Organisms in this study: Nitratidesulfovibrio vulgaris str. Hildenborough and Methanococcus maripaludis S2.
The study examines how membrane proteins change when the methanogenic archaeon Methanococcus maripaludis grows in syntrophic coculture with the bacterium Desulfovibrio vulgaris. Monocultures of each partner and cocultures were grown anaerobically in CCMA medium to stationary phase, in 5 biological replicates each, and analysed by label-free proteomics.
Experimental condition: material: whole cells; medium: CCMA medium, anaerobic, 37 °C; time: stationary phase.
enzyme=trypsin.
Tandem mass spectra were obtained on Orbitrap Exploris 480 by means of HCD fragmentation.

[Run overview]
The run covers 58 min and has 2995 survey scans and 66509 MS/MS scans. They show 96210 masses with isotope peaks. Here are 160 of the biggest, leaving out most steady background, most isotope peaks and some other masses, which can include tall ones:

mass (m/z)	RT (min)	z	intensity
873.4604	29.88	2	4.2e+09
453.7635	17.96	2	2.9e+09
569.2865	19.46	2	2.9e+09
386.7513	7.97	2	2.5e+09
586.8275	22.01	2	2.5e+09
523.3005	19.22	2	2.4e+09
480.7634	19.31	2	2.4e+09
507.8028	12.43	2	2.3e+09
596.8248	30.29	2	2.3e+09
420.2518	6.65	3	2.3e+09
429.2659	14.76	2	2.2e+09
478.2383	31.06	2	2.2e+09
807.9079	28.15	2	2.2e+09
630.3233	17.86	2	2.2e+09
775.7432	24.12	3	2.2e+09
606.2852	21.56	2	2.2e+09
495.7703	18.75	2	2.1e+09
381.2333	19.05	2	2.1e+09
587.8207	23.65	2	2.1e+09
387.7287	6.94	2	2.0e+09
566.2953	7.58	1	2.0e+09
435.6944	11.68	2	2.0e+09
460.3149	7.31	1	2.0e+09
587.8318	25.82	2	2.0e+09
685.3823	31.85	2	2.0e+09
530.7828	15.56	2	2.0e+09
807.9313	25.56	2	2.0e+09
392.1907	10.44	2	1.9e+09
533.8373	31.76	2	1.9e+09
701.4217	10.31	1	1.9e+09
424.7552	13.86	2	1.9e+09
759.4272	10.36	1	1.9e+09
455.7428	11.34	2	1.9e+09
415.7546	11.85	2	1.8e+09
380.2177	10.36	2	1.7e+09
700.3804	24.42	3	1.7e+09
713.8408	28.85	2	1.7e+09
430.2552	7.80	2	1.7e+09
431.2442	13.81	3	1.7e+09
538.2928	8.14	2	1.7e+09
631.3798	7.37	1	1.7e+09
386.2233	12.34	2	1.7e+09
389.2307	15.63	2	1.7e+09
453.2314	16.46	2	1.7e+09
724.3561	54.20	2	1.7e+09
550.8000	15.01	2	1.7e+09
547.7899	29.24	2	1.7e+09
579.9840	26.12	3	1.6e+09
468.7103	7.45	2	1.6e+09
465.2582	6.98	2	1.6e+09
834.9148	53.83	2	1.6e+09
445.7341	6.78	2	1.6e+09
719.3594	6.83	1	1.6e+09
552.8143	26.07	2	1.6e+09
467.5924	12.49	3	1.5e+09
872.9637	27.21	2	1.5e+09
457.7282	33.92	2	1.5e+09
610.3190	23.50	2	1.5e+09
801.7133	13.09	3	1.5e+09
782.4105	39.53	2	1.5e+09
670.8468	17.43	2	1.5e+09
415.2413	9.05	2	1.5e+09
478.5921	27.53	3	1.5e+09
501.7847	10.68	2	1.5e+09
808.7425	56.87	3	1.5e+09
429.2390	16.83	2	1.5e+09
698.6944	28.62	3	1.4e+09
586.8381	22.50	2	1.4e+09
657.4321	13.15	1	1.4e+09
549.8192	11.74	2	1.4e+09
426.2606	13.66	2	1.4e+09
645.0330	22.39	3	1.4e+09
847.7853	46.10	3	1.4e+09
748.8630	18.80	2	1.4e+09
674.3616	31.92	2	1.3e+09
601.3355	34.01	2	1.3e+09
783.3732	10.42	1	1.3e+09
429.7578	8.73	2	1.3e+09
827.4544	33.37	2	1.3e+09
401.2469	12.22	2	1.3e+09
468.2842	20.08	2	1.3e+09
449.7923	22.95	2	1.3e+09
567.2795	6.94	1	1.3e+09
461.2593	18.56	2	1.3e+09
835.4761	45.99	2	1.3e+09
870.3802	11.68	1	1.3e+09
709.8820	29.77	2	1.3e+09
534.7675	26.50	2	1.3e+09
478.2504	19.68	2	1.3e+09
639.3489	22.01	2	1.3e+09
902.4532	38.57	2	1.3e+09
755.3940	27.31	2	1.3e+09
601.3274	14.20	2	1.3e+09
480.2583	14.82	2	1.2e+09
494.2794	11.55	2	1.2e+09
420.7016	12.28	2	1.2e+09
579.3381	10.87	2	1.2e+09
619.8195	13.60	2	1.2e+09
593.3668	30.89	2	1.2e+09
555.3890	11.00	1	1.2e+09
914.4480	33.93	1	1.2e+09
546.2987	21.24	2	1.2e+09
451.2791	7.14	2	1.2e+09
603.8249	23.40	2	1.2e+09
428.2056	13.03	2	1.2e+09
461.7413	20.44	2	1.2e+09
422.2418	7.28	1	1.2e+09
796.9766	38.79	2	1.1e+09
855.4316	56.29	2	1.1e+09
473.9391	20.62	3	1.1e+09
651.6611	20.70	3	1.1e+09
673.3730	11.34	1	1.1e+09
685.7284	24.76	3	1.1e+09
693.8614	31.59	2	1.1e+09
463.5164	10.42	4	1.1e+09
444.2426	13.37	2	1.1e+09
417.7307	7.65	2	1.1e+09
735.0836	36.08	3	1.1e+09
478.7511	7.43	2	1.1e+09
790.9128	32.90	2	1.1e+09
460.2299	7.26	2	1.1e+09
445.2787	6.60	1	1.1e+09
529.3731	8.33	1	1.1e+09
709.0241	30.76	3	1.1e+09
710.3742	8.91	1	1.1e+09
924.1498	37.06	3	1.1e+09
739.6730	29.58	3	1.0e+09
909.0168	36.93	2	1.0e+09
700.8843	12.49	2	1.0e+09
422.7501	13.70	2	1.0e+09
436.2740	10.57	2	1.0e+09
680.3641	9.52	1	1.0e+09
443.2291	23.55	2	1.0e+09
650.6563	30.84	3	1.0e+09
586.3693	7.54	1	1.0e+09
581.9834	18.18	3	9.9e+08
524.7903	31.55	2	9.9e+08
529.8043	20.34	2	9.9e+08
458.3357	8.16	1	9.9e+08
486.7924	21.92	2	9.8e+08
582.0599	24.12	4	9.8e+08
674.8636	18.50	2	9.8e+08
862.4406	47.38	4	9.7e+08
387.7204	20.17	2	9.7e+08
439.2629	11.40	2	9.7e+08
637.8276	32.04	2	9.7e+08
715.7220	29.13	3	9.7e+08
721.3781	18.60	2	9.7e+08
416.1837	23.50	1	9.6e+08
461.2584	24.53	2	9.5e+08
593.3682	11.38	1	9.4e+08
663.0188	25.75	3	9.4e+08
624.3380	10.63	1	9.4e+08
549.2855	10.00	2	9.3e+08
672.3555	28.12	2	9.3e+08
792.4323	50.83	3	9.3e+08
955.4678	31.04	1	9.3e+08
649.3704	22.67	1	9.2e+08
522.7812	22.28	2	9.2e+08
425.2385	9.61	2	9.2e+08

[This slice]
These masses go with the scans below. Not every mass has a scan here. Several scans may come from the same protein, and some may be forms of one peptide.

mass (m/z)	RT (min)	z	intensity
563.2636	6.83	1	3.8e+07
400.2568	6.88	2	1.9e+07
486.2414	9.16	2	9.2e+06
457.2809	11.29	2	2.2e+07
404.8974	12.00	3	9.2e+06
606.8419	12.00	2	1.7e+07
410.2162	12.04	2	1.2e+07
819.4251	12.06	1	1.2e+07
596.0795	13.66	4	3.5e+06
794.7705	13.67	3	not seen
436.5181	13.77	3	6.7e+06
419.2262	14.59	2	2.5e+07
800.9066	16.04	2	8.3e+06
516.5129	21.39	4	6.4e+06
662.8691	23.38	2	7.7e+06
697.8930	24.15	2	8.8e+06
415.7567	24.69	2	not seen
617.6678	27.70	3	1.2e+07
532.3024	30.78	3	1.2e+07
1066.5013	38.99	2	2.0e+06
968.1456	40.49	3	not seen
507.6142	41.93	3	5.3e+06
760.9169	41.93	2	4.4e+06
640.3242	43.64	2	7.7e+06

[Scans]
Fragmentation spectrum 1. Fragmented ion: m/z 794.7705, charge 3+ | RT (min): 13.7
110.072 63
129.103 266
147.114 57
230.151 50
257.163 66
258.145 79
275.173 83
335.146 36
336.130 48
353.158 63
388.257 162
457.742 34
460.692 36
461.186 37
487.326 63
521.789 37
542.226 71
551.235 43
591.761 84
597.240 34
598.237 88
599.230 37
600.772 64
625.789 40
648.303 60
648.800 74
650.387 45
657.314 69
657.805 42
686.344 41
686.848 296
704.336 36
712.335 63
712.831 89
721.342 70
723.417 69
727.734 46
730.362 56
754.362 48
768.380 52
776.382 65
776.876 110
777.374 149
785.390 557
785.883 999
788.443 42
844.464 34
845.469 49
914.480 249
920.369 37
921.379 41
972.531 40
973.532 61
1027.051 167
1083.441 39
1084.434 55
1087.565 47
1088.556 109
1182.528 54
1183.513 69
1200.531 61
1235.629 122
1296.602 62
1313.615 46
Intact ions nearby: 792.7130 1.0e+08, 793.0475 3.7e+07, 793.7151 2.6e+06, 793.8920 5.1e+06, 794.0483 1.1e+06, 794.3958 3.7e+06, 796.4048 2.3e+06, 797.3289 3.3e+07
Possible identities:
#1 VTKPINKEADGSVKPITPMEAR as its M+1 isotope, 60%
Identified fragments: y8++ (457.74), y9++ (521.79), y6 (704.34), prec-H2O+++ (788.44), y8 (914.48), y19++ (1027.05)

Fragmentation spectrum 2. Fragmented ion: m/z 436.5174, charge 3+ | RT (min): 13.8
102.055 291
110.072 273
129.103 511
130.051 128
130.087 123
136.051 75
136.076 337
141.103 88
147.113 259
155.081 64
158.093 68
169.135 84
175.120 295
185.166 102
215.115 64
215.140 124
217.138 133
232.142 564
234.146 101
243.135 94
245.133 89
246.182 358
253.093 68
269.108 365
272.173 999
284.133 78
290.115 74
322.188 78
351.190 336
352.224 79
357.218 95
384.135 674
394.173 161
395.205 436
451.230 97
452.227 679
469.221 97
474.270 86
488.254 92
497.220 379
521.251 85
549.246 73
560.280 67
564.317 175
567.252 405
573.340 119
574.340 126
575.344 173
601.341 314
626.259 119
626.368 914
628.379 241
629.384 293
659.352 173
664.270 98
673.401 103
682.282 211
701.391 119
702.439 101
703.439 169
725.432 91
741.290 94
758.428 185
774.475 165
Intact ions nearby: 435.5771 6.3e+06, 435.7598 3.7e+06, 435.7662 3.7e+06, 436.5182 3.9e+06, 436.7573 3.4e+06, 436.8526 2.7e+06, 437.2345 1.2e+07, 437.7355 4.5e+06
Possible identities: no peptide assigned

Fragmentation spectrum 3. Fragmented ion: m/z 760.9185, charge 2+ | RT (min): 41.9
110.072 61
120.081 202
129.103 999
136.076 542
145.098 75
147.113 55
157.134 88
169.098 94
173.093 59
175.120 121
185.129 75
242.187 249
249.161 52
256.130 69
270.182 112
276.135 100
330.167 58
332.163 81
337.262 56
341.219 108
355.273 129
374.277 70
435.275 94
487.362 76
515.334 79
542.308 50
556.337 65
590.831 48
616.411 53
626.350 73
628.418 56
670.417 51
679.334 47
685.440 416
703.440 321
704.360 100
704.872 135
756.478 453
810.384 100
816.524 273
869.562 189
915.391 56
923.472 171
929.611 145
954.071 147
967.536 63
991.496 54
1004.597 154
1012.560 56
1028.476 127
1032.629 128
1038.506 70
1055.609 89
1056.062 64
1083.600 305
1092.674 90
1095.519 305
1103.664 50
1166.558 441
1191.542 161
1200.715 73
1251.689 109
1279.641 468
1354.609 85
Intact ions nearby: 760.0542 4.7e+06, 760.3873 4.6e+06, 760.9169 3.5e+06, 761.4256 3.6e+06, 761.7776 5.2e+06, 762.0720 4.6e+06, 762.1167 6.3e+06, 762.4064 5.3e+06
Possible identities:
#1 LKLAGDLMEDLFR, 99%
Identified fragments: Imm-F (120.08), y1 (175.12), b2 (242.19), b3-H2O (337.26), b3 (355.27), y3 (435.28), y6 (810.38), y7 (923.47), y8 (1038.51), y9 (1095.52), y10 (1166.56), y11 (1279.64)
Another precursor seems to contribute: ATTLDM[Oxidation]HELYYLLSEIKVK/3 at m/z 761.74, with y1 (147.11), b2 (173.09), y3 (374.28), y4 (487.36), y5 (616.41), y6 (703.44), y7 (816.52), b8 (915.39), y8 (929.61), b9 (1028.48), y9 (1092.67), b10 (1191.54), b11 (1354.61)

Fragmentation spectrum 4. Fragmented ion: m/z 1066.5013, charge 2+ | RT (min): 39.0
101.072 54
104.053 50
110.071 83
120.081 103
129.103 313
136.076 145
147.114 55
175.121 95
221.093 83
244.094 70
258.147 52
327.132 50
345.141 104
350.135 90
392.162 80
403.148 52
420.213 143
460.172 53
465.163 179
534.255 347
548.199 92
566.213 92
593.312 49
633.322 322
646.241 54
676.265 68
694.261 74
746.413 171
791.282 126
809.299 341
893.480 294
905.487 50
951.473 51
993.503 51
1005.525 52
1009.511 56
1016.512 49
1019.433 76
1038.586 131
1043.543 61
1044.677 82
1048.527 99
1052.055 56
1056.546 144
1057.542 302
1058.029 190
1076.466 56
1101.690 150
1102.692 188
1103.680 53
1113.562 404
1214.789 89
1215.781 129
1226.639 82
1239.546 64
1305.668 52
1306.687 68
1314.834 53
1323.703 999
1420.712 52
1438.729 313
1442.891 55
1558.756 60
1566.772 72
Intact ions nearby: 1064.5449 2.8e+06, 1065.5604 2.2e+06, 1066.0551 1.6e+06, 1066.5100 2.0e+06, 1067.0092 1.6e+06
Possible identities:
#1 YGEDTQDPLGYFIVNGSEK, 99%
Identified fragments: Imm-Q (101.07), Imm-F (120.08), y1-H2O (129.10), Imm-Y (136.08), y1 (147.11), b2 (221.09), internal QD (244.09), y2-H2O (258.15), internal DTQ-H2O (327.13), internal DTQ (345.14), b3 (350.14), internal GEDT (403.15), y4 (420.21), internal DTQD (460.17), b4 (465.16), y5 (534.26), b5-H2O (548.20), b5 (566.21), y6 (633.32), b6-H2O (676.27), b6 (694.26), y7 (746.41), b7-H2O (791.28), b7 (809.30), y8 (893.48), b9 (1019.43), y9 (1056.55), b10 (1076.47), y10 (1113.56), y11 (1226.64), b11 (1239.55), y12-H2O (1305.67), y12-NH3 (1306.69), y12 (1323.70), y13-H2O (1420.71), y13 (1438.73), y14 (1566.77)

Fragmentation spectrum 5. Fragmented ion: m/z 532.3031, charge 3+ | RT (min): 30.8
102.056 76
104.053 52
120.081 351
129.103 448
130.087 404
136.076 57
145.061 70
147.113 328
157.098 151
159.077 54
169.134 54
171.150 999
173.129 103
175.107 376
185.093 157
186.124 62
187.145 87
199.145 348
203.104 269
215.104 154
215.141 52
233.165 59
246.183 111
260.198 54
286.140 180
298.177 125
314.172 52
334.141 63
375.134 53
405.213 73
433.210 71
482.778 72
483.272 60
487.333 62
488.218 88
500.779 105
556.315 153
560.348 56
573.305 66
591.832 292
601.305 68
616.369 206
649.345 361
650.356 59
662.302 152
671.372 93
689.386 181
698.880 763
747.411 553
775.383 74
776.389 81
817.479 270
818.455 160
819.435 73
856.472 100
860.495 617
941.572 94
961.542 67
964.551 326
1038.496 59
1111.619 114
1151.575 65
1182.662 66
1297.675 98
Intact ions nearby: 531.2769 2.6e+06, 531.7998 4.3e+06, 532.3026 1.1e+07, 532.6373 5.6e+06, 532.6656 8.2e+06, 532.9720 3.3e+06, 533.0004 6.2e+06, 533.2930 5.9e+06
Possible identities:
#1 VVVDAFFKENSLVK, 99%
Identified fragments: Imm-E (102.06), Imm-F (120.08), y1-H2O (129.10), y1-NH3 (130.09), y1 (147.11), a2 (171.15), b2 (199.15), internal VD (215.10), y4-NH3++ (215.14), y2 (246.18), internal VDA (286.14), internal VVD (314.17), internal DAF (334.14), internal FKE (405.21), internal VDAF (433.21), y8++ (482.78), y9++ (556.32), y5 (560.35), y10++ (591.83), y11++ (649.35), y6-H2O (671.37), y6 (689.39), y12++ (698.88), y7 (817.48), y8 (964.55), y9 (1111.62), y10 (1182.66), y11 (1297.68)

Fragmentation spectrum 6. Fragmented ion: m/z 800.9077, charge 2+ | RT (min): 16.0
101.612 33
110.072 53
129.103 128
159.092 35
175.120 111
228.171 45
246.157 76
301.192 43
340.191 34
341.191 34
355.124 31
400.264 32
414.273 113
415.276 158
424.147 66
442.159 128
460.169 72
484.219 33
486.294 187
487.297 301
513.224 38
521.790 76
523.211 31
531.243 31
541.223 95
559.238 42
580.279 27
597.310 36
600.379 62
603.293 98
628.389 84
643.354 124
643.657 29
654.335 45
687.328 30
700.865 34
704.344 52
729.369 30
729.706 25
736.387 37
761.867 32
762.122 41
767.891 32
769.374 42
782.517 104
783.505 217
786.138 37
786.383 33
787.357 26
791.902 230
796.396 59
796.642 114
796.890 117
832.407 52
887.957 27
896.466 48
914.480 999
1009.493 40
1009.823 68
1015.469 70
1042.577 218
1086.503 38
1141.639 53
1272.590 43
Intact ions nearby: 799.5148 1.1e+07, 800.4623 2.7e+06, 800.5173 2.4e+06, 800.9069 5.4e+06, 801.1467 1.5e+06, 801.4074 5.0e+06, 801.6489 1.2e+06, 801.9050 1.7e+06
Possible identities:
#1 EADGSVKPITPMEAR, 99%
Identified fragments: y1 (175.12), internal VK (228.17), y2 (246.16), b4-H2O (355.12), b5-H2O (442.16), b5 (460.17), y9++ (521.79), a6 (531.24), b6-H2O (541.22), b6 (559.24), y5 (603.29), y12++ (643.35), b7 (687.33), y13++ (700.87), y6 (704.34), y14++ (736.39), prec-H2O++ (791.90), y8-H2O (896.47), y8 (914.48), y9 (1042.58), y10 (1141.64)
Another precursor seems to contribute: RDNMQAAIDAWHKEHQGRPHDAAAYRR/4 at m/z 800.90, with b7 (787.36), b9 (1015.47), b10 (1086.50), b11 (1272.59)

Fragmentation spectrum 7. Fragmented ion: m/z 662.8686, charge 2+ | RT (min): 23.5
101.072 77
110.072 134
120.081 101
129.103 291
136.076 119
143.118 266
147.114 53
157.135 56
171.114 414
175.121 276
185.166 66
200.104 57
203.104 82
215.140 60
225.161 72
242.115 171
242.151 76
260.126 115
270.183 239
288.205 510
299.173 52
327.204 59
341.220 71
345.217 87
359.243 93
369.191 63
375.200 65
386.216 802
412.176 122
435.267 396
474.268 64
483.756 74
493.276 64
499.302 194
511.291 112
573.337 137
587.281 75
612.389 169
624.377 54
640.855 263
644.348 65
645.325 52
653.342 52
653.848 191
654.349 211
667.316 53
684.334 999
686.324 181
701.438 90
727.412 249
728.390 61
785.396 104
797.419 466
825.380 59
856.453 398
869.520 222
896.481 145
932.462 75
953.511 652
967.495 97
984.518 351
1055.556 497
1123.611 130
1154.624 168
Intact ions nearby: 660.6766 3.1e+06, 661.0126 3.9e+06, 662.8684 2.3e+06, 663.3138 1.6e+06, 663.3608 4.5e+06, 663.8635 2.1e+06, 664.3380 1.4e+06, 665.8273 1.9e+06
Possible identities:
#1 AVVAQEDLIPNR, 99%
Identified fragments: Imm-Q (101.07), a2 (143.12), b2 (171.11), y1 (175.12), internal AQ (200.10), b3 (270.18), internal VAQ (299.17), b4 (341.22), y3-NH3 (369.19), y3 (386.22), y8-H2O++ (483.76), y4 (499.30), y5 (612.39), prec-NH3++ (654.35), y6 (727.41), y7 (856.45), y8-NH3 (967.50), y8 (984.52), y9 (1055.56), y10 (1154.62)
Another precursor seems to contribute: TTGIGVLPPDEAR/2 at m/z 663.36, with b2 (203.10), b3 (260.13), y3 (375.20), y5 (587.28), y6 (684.33), y7 (797.42), y9 (953.51), y11 (1123.61)

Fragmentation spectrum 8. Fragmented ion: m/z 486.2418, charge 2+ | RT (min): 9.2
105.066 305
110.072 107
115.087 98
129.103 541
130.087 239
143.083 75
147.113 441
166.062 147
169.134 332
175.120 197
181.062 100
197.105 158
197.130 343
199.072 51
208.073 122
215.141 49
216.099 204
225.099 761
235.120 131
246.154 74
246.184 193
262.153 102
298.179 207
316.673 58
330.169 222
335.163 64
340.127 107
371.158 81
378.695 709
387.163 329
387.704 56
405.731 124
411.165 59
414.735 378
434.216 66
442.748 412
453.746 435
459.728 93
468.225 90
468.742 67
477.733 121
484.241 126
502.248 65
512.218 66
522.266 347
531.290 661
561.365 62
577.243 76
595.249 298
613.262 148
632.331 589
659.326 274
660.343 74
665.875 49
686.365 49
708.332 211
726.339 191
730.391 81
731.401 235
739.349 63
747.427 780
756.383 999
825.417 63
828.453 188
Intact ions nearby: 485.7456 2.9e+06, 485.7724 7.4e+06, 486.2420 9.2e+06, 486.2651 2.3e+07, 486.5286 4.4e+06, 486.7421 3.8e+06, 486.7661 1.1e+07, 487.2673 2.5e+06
Possible identities:
#1 SQPHFEAR, 99%
Identified fragments: Imm-H (110.07), y1 (175.12), b2-NH3 (199.07), b2 (216.10), y2 (246.15), y5++ (330.17), y6++ (378.70), y7-NH3++ (434.22), prec-NH3++ (477.73), y4 (522.27), y5 (659.33), y6-NH3 (739.35), y6 (756.38)
Another precursor seems to contribute: SHDATTLVK/2 at m/z 486.26, with y1 (147.11), b2 (225.10), y2 (246.18), b3 (340.13), b4 (411.17), y5 (561.37), b6 (613.26), y7 (747.43), b8 (825.42)

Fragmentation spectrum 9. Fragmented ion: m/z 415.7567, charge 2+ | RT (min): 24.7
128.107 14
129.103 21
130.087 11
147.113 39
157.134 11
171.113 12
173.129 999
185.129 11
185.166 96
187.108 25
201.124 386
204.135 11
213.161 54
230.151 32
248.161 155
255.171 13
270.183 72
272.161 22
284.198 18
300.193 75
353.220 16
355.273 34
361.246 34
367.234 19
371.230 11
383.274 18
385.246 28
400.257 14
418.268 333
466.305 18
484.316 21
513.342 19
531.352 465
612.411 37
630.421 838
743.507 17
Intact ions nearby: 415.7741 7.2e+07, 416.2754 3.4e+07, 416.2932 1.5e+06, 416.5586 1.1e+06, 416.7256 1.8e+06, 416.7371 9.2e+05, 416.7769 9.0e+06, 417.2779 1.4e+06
Possible identities:
#1 K[Acetyl]ELGLTK, 95%
Identified fragments: y1-H2O (129.10), y1-NH3 (130.09), y1 (147.11), y4-NH3++ (201.12), y2-H2O (230.15), y2 (248.16), a2 (272.16), internal LGL (284.20), y3 (361.25), a3 (385.25), y4-H2O (400.26), y4 (418.27), y5-H2O (513.34), y5 (531.35)

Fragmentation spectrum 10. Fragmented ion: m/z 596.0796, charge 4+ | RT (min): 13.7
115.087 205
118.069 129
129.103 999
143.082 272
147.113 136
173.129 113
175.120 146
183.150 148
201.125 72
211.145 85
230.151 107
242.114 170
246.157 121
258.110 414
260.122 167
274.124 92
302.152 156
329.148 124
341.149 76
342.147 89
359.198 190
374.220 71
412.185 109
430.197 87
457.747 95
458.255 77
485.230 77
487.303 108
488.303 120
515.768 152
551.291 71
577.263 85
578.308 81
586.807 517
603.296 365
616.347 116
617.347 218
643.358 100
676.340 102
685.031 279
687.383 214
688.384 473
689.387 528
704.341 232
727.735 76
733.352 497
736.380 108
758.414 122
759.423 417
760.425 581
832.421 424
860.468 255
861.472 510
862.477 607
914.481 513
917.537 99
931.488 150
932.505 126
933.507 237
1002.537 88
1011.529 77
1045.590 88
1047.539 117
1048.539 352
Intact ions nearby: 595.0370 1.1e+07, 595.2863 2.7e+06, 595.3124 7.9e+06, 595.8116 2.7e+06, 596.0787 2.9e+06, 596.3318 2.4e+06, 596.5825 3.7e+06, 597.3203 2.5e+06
Relative to scan 6, the neutral mass is about 780.49 Da heavier. Recurring here: that scan's y1, y2, y5, y6, y8, y12++ and y14++.
Possible identities:
#1 VTKPINKEADGSVKPITPMEAR, 90%
Identified fragments: a2 (173.13), y1 (175.12), b2 (201.13), y2 (246.16), y5++ (302.15), y8++ (457.75), y5 (603.30), y12++ (643.36), y19+++ (685.03), y6 (704.34), y20+++ (727.74), y14++ (736.38), y8 (914.48)

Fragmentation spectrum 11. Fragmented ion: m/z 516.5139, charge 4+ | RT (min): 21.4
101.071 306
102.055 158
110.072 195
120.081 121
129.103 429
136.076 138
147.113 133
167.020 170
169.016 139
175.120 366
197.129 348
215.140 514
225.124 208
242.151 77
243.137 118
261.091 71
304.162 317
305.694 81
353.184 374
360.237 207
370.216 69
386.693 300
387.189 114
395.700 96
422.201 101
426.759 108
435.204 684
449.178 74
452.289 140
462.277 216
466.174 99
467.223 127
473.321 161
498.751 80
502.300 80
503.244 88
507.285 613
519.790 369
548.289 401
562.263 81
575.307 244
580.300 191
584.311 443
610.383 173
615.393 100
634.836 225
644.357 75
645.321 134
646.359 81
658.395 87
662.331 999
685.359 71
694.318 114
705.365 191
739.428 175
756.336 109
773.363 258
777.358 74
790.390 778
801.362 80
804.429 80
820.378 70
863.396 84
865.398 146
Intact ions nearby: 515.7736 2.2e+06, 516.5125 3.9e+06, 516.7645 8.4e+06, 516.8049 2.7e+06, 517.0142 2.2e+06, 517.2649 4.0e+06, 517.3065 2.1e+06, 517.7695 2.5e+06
Possible identities:
#1 EEHAINTTEDALEHIGKR, 99%
Identified fragments: a1 (102.06), Imm-H (110.07), y1 (175.12), y5++ (305.69), y3 (360.24), y6++ (370.22), y7++ (426.76), b4-H2O (449.18), y8++ (462.28), y4 (473.32), y9++ (519.79), b5-H2O (562.26), y10-H2O++ (575.31), y10++ (584.31), y5 (610.38), y11++ (634.84), y12++ (685.36), b6 (694.32), y6 (739.43), b7-H2O (777.36)

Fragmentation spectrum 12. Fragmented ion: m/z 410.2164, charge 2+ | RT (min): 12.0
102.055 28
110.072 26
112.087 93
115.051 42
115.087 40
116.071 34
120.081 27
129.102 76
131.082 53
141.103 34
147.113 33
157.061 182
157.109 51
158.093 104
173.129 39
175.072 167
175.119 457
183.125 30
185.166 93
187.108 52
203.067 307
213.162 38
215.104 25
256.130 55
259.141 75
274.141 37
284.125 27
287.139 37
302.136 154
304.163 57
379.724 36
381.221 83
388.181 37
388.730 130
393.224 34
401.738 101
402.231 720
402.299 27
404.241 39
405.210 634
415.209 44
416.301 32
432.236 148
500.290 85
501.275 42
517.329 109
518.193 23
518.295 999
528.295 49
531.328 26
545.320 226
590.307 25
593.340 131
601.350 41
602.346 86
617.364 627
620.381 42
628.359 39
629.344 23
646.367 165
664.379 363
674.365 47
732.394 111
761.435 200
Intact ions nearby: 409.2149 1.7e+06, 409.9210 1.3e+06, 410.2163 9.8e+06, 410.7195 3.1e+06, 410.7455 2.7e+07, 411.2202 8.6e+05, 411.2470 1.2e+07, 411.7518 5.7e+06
Possible identities:
#1 SDVLTER, 99%
Identified fragments: Imm-E (102.06), Imm-R-NH3 (112.09), y1-H2O (157.11), y1-NH3 (158.09), a2 (175.07), y1 (175.12), internal VL-CO (185.17), internal DV-CO (187.11), b2 (203.07), internal VL (213.16), internal DV (215.10), a3 (274.14), b3-H2O (284.13), y2-NH3 (287.14), b3 (302.14), y2 (304.16), y3-NH3 (388.18), y3 (405.21), y4-H2O (500.29), y4 (518.30), y5 (617.36), y6 (732.39)
Another precursor seems to contribute: RAGFLTR/2 at m/z 410.75, with b4 (432.24), b5 (545.32), y5 (593.34), b6 (646.37), y6 (664.38)

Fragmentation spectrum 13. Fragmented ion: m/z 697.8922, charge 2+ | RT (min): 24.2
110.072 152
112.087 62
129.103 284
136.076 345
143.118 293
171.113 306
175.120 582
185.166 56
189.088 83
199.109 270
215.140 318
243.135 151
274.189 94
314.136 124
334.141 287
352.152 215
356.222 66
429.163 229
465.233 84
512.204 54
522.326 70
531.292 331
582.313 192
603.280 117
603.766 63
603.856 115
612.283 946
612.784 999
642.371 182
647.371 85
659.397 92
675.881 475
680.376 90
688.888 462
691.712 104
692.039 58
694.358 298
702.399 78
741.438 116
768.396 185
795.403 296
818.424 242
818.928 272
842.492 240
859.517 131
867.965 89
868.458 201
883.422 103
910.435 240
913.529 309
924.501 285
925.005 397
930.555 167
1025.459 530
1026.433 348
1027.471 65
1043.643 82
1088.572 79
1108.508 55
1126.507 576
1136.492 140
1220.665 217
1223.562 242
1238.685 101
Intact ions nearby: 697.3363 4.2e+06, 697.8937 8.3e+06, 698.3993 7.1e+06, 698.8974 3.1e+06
Possible identities:
#1 TSYLATVSQLRR, 99%
Identified fragments: Imm-R-NH3 (112.09), Imm-Y (136.08), y1 (175.12), b2 (189.09), b3-H2O (334.14), b3 (352.15), b4 (465.23), y9++ (522.33), y10++ (603.86), y5-NH3 (642.37), y11++ (647.37), y5 (659.40), prec-H2O++ (688.89), y6-NH3 (741.44), y7-NH3 (842.49), y7 (859.52), y8-NH3 (913.53), y8 (930.56), y9 (1043.64), b11 (1220.67)
Another precursor seems to contribute: GLPTDDTYGALDR/2 at m/z 697.34, with b2 (171.11), y5 (531.29), y6 (694.36), y7 (795.40), y8 (910.44), y9 (1025.46), y10 (1126.51), y11 (1223.56)

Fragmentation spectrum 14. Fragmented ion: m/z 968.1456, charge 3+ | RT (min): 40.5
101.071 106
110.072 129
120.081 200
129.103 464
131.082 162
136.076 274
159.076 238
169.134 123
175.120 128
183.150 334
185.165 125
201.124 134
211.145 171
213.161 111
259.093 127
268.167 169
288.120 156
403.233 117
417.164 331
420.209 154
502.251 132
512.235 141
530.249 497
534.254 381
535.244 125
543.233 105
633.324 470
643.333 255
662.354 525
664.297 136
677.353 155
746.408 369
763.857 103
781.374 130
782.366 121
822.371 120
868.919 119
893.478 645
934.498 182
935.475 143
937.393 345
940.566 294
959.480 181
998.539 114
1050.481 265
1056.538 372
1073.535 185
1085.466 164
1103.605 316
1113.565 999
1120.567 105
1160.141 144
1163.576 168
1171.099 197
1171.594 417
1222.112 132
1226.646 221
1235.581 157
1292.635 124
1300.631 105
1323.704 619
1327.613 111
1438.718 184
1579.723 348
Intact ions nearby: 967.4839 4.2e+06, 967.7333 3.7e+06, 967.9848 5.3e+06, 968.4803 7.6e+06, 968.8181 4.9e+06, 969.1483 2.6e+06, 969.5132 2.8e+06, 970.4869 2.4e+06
Against scan 4, the neutral mass is about 770.43 Da heavier. The peaks in common include that scan's y6, y7, y8, y9, y10, y11, y12 and y13. Shifted by that mass: that scan's b3 to 1120.57 (b10 here), b4 to 1235.58 (b11 here), b7 to 1579.72 (b14 here).
Possible identities:
#1 SAEELIKYGEDTQDPLGYFIVNGSEK, 99%
Identified fragments: Imm-Q (101.07), Imm-F (120.08), y1-H2O (129.10), a2 (131.08), Imm-Y (136.08), b2 (159.08), internal PL-CO (183.15), internal IV-CO (185.17), internal PL (211.15), internal IV (213.16), internal EE (259.09), internal PLG (268.17), b3 (288.12), b4 (417.16), y4 (420.21), a5 (502.25), b5-H2O (512.24), b5 (530.25), y5 (534.25), y6 (633.32), b6 (643.33), y12++ (662.35), y7 (746.41), y8 (893.48), b8 (934.50), y9 (1056.54), y10 (1113.57), b10 (1120.57), y11 (1226.65), b11 (1235.58), y12 (1323.70), y13 (1438.72), b14 (1579.72)

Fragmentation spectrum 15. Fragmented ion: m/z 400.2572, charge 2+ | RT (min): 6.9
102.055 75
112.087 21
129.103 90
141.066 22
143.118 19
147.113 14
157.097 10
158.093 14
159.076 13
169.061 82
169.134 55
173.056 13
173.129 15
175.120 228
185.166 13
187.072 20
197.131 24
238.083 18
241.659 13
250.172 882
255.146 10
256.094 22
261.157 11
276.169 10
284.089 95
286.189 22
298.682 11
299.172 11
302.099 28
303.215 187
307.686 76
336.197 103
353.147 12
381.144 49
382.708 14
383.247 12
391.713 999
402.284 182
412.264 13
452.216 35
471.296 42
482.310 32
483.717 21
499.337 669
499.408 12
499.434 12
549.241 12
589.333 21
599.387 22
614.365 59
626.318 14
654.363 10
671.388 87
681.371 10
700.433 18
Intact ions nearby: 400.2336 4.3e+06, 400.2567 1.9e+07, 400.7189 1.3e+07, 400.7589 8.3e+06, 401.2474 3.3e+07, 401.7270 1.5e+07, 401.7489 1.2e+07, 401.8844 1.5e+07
Possible identities:
#1 VTKPINK, 90%
Identified fragments: y1-H2O (129.10), y1 (147.11), a2 (173.13), y2 (261.16), y4 (471.30), y5 (599.39), y6 (700.43)

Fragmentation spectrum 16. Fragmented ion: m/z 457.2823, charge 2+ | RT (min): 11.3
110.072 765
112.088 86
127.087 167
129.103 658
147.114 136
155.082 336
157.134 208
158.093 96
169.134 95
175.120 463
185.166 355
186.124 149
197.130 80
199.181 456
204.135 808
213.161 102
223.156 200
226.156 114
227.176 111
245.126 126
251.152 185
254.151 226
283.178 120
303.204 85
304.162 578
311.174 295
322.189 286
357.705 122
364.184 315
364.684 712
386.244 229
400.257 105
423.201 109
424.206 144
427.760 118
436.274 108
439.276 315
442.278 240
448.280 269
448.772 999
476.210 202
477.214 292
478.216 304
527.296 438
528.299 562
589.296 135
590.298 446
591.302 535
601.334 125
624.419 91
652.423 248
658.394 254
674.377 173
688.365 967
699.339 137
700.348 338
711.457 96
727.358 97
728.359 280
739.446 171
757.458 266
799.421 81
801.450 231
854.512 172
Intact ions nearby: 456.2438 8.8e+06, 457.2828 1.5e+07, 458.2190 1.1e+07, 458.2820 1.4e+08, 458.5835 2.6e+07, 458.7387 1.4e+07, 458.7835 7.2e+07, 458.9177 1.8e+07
Possible identities:
#1 RVVSPLSR, 90%
Identified fragments: Imm-R-NH3 (112.09), y1-NH3 (158.09), y1 (175.12), y2-NH3 (245.13), b4 (442.28), prec-H2O++ (448.28), prec-NH3++ (448.77), a6 (624.42), b6 (652.42), y6 (658.39), a7 (711.46), b7 (739.45), y7 (757.46)

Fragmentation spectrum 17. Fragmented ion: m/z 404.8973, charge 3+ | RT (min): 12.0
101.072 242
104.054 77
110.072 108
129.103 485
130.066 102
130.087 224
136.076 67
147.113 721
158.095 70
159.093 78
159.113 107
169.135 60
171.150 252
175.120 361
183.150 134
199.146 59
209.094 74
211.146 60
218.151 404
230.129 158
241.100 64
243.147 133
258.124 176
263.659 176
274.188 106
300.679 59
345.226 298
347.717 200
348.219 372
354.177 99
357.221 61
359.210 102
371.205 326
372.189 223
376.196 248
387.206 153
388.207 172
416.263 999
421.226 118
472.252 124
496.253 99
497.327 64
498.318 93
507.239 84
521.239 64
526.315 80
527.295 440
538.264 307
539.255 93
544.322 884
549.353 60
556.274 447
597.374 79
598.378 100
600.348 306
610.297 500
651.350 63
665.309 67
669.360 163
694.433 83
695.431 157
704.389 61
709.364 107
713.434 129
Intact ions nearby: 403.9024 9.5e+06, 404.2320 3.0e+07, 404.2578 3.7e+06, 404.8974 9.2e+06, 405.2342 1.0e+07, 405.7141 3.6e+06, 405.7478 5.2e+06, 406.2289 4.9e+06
Possible identities:
#1 NKEPSIQAAVR, 99%
Identified fragments: Imm-Q (101.07), y1-NH3 (158.10), y1 (175.12), b2 (243.15), y2 (274.19), y3 (345.23), b3-H2O (354.18), b3 (372.19), y4 (416.26), y5-NH3 (527.30), b5-H2O (538.26), y5 (544.32), b5 (556.27), b6-H2O (651.35), b6 (669.36)

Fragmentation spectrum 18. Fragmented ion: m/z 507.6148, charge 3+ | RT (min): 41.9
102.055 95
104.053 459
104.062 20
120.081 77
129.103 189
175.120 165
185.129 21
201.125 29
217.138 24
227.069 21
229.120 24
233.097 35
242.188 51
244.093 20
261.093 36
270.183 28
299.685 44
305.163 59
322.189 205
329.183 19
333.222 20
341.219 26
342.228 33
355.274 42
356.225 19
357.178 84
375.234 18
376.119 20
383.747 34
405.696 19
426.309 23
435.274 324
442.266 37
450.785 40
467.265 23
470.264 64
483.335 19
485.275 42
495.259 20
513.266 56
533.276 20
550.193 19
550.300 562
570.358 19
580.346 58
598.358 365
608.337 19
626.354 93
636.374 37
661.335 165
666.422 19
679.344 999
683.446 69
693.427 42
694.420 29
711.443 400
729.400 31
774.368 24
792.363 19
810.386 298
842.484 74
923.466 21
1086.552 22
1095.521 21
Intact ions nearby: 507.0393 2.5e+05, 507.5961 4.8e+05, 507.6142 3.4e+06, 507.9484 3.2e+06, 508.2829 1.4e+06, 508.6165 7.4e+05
The same neutral mass as scan 3, in a different charge state and at about the same time. Shared peaks include scan 3's b2, b3, y1, y3, y6, y7 and y9.
Possible identities:
#1 LKLAGDLMEDLFR, 98%
Identified fragments: Imm-E (102.06), Imm-M (104.05), Imm-F (120.08), y1 (175.12), internal LA (185.13), internal DL-CO (201.13), internal DL (229.12), internal ME-CO (233.10), b2 (242.19), internal AGD (244.09), internal ME (261.09), b6++ (299.69), y2-NH3 (305.16), y2 (322.19), b3 (355.27), b7++ (356.23), internal LAGD (357.18), internal MED (376.12), y6++ (405.70), b4 (426.31), y3 (435.27), b5 (483.34), y4-NH3 (533.28), y4 (550.30), b6-H2O (580.35), b6 (598.36), y5-H2O (661.34), y5 (679.34), a7 (683.45), b7-H2O (693.43), b7-NH3 (694.42), b7 (711.44), y6 (810.39), b8 (842.48), y7 (923.47), b10 (1086.55), y9 (1095.52)

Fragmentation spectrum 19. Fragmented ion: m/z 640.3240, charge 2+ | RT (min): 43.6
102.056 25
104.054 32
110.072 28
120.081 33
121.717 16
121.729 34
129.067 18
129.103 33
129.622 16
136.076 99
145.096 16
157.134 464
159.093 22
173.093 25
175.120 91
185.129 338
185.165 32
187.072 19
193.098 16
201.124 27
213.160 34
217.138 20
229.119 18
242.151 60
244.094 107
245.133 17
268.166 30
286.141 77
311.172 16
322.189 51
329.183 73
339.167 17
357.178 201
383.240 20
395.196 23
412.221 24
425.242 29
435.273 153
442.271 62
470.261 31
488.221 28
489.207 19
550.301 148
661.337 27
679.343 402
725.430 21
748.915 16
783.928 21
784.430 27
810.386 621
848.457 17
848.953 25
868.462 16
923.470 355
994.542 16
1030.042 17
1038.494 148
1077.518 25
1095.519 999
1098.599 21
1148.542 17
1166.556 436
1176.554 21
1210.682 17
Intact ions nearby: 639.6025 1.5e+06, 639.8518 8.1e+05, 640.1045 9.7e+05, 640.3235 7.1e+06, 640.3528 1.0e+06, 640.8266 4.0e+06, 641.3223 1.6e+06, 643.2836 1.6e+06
Against scan 3, this peptide measures about 241.19 Da lighter. The peaks in common include that scan's y1, y3, y6, y7, y8, y9 and y10.
Possible identities:
#1 LAGDLMEDLFR, 99%
Identified fragments: Imm-E (102.06), Imm-M (104.05), Imm-F (120.08), internal AG (129.07), a2 (157.13), y1 (175.12), b2 (185.13), internal DL-CO (201.12), internal LM-CO (217.14), internal DL (229.12), b3 (242.15), internal AGD (244.09), internal LM (245.13), internal GDL (286.14), y2 (322.19), a4 (329.18), b4-H2O (339.17), b4 (357.18), y3 (435.27), a5 (442.27), b5 (470.26), internal DLME (489.21), y4 (550.30), y5-H2O (661.34), y5 (679.34), y6 (810.39), y7 (923.47), y8 (1038.49), y9-H2O (1077.52), y9 (1095.52), y10-H2O (1148.54), y10 (1166.56)

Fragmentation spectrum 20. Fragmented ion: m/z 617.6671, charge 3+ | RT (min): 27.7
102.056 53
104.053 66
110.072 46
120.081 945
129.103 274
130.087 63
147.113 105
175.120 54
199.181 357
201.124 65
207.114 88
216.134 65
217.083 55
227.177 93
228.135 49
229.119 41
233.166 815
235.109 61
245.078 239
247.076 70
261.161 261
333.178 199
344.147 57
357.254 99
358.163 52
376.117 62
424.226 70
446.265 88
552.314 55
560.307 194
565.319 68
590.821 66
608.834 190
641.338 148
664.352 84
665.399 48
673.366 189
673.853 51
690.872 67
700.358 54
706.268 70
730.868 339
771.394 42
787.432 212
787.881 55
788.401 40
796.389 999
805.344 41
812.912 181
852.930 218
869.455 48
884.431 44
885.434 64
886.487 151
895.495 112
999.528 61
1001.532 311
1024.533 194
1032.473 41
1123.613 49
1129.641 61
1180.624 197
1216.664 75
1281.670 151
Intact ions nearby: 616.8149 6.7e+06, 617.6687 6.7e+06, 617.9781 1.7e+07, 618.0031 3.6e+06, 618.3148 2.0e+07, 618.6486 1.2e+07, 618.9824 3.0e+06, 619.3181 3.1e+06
Possible identities:
#1 IIDEVTGVETEIKGGYK, 99%
Identified fragments: Imm-E (102.06), y1-H2O (129.10), y1-NH3 (130.09), y1 (147.11), a2 (199.18), b2 (227.18), internal DEV (344.15), internal IDE (358.16), y4 (424.23), y5 (552.31), y11++ (590.82), y12++ (641.34), y6 (665.40), y13++ (690.87), b15++ (771.39), y15++ (812.91), b16++ (852.93), y16++ (869.46), y8 (895.50), y9 (1024.53), y10 (1123.61), y11 (1180.62), y12 (1281.67)
Another precursor seems to contribute: FLMDESKDVNINIGEK/3 at m/z 617.98, with b2 (261.16), y3 (333.18), y4 (446.27), y5 (560.31), y7 (787.43), y9 (1001.53), y11 (1216.66)

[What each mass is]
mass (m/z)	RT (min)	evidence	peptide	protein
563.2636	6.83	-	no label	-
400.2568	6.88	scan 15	VTKPINK	rpoB2
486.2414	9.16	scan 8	SQPHFEAR	rpoB2
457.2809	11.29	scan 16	RVVSPLSR	rpoB2
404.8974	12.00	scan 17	NKEPSIQAAVR	rpoB2
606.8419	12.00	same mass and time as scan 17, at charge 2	NKEPSIQAAVR	rpoB2
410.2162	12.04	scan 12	SDVLTER	rpoB2
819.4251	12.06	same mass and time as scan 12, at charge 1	SDVLTER	rpoB2
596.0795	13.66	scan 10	VTKPINKEADGSVKPITPMEAR	rpoB2
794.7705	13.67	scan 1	VTKPINKEADGSVKPITPMEAR as its M+1 isotope (uncertain)	rpoB2, if the peptide is right
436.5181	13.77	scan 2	no label	-
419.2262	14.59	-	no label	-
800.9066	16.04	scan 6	EADGSVKPITPMEAR	rpoB2
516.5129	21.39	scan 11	EEHAINTTEDALEHIGKR	rpoB2
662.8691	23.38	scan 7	AVVAQEDLIPNR	rpoB2
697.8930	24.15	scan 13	TSYLATVSQLRR	rpoB2
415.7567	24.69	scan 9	K[Acetyl]ELGLTK	rpoB2
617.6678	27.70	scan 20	IIDEVTGVETEIKGGYK	rpoB2
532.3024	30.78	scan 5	VVVDAFFKENSLVK	rpoB2
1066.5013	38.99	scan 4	YGEDTQDPLGYFIVNGSEK	rpoB2
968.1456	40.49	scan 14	SAEELIKYGEDTQDPLGYFIVNGSEK	rpoB2
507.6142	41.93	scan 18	LKLAGDLMEDLFR	rpoB2
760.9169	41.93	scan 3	LKLAGDLMEDLFR	rpoB2
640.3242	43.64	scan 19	LAGDLMEDLFR	rpoB2

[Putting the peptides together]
- Scans 3, 4, 5, 6, 7, 8, 9, 10, 11, 12, 13, 14, 15, 16, 17, 18, 19 and 20: 17 peptides of DNA-directed RNA polymerase (rpoB2, Q6LXJ0, Methanococcus maripaludis). These scans cover residues 5-18, 35-51, 59-80, 132-169, 259-276, 344-356, 377-394, 418-444 and 491-497 of its 499 residues. Scan 1 may belong here too.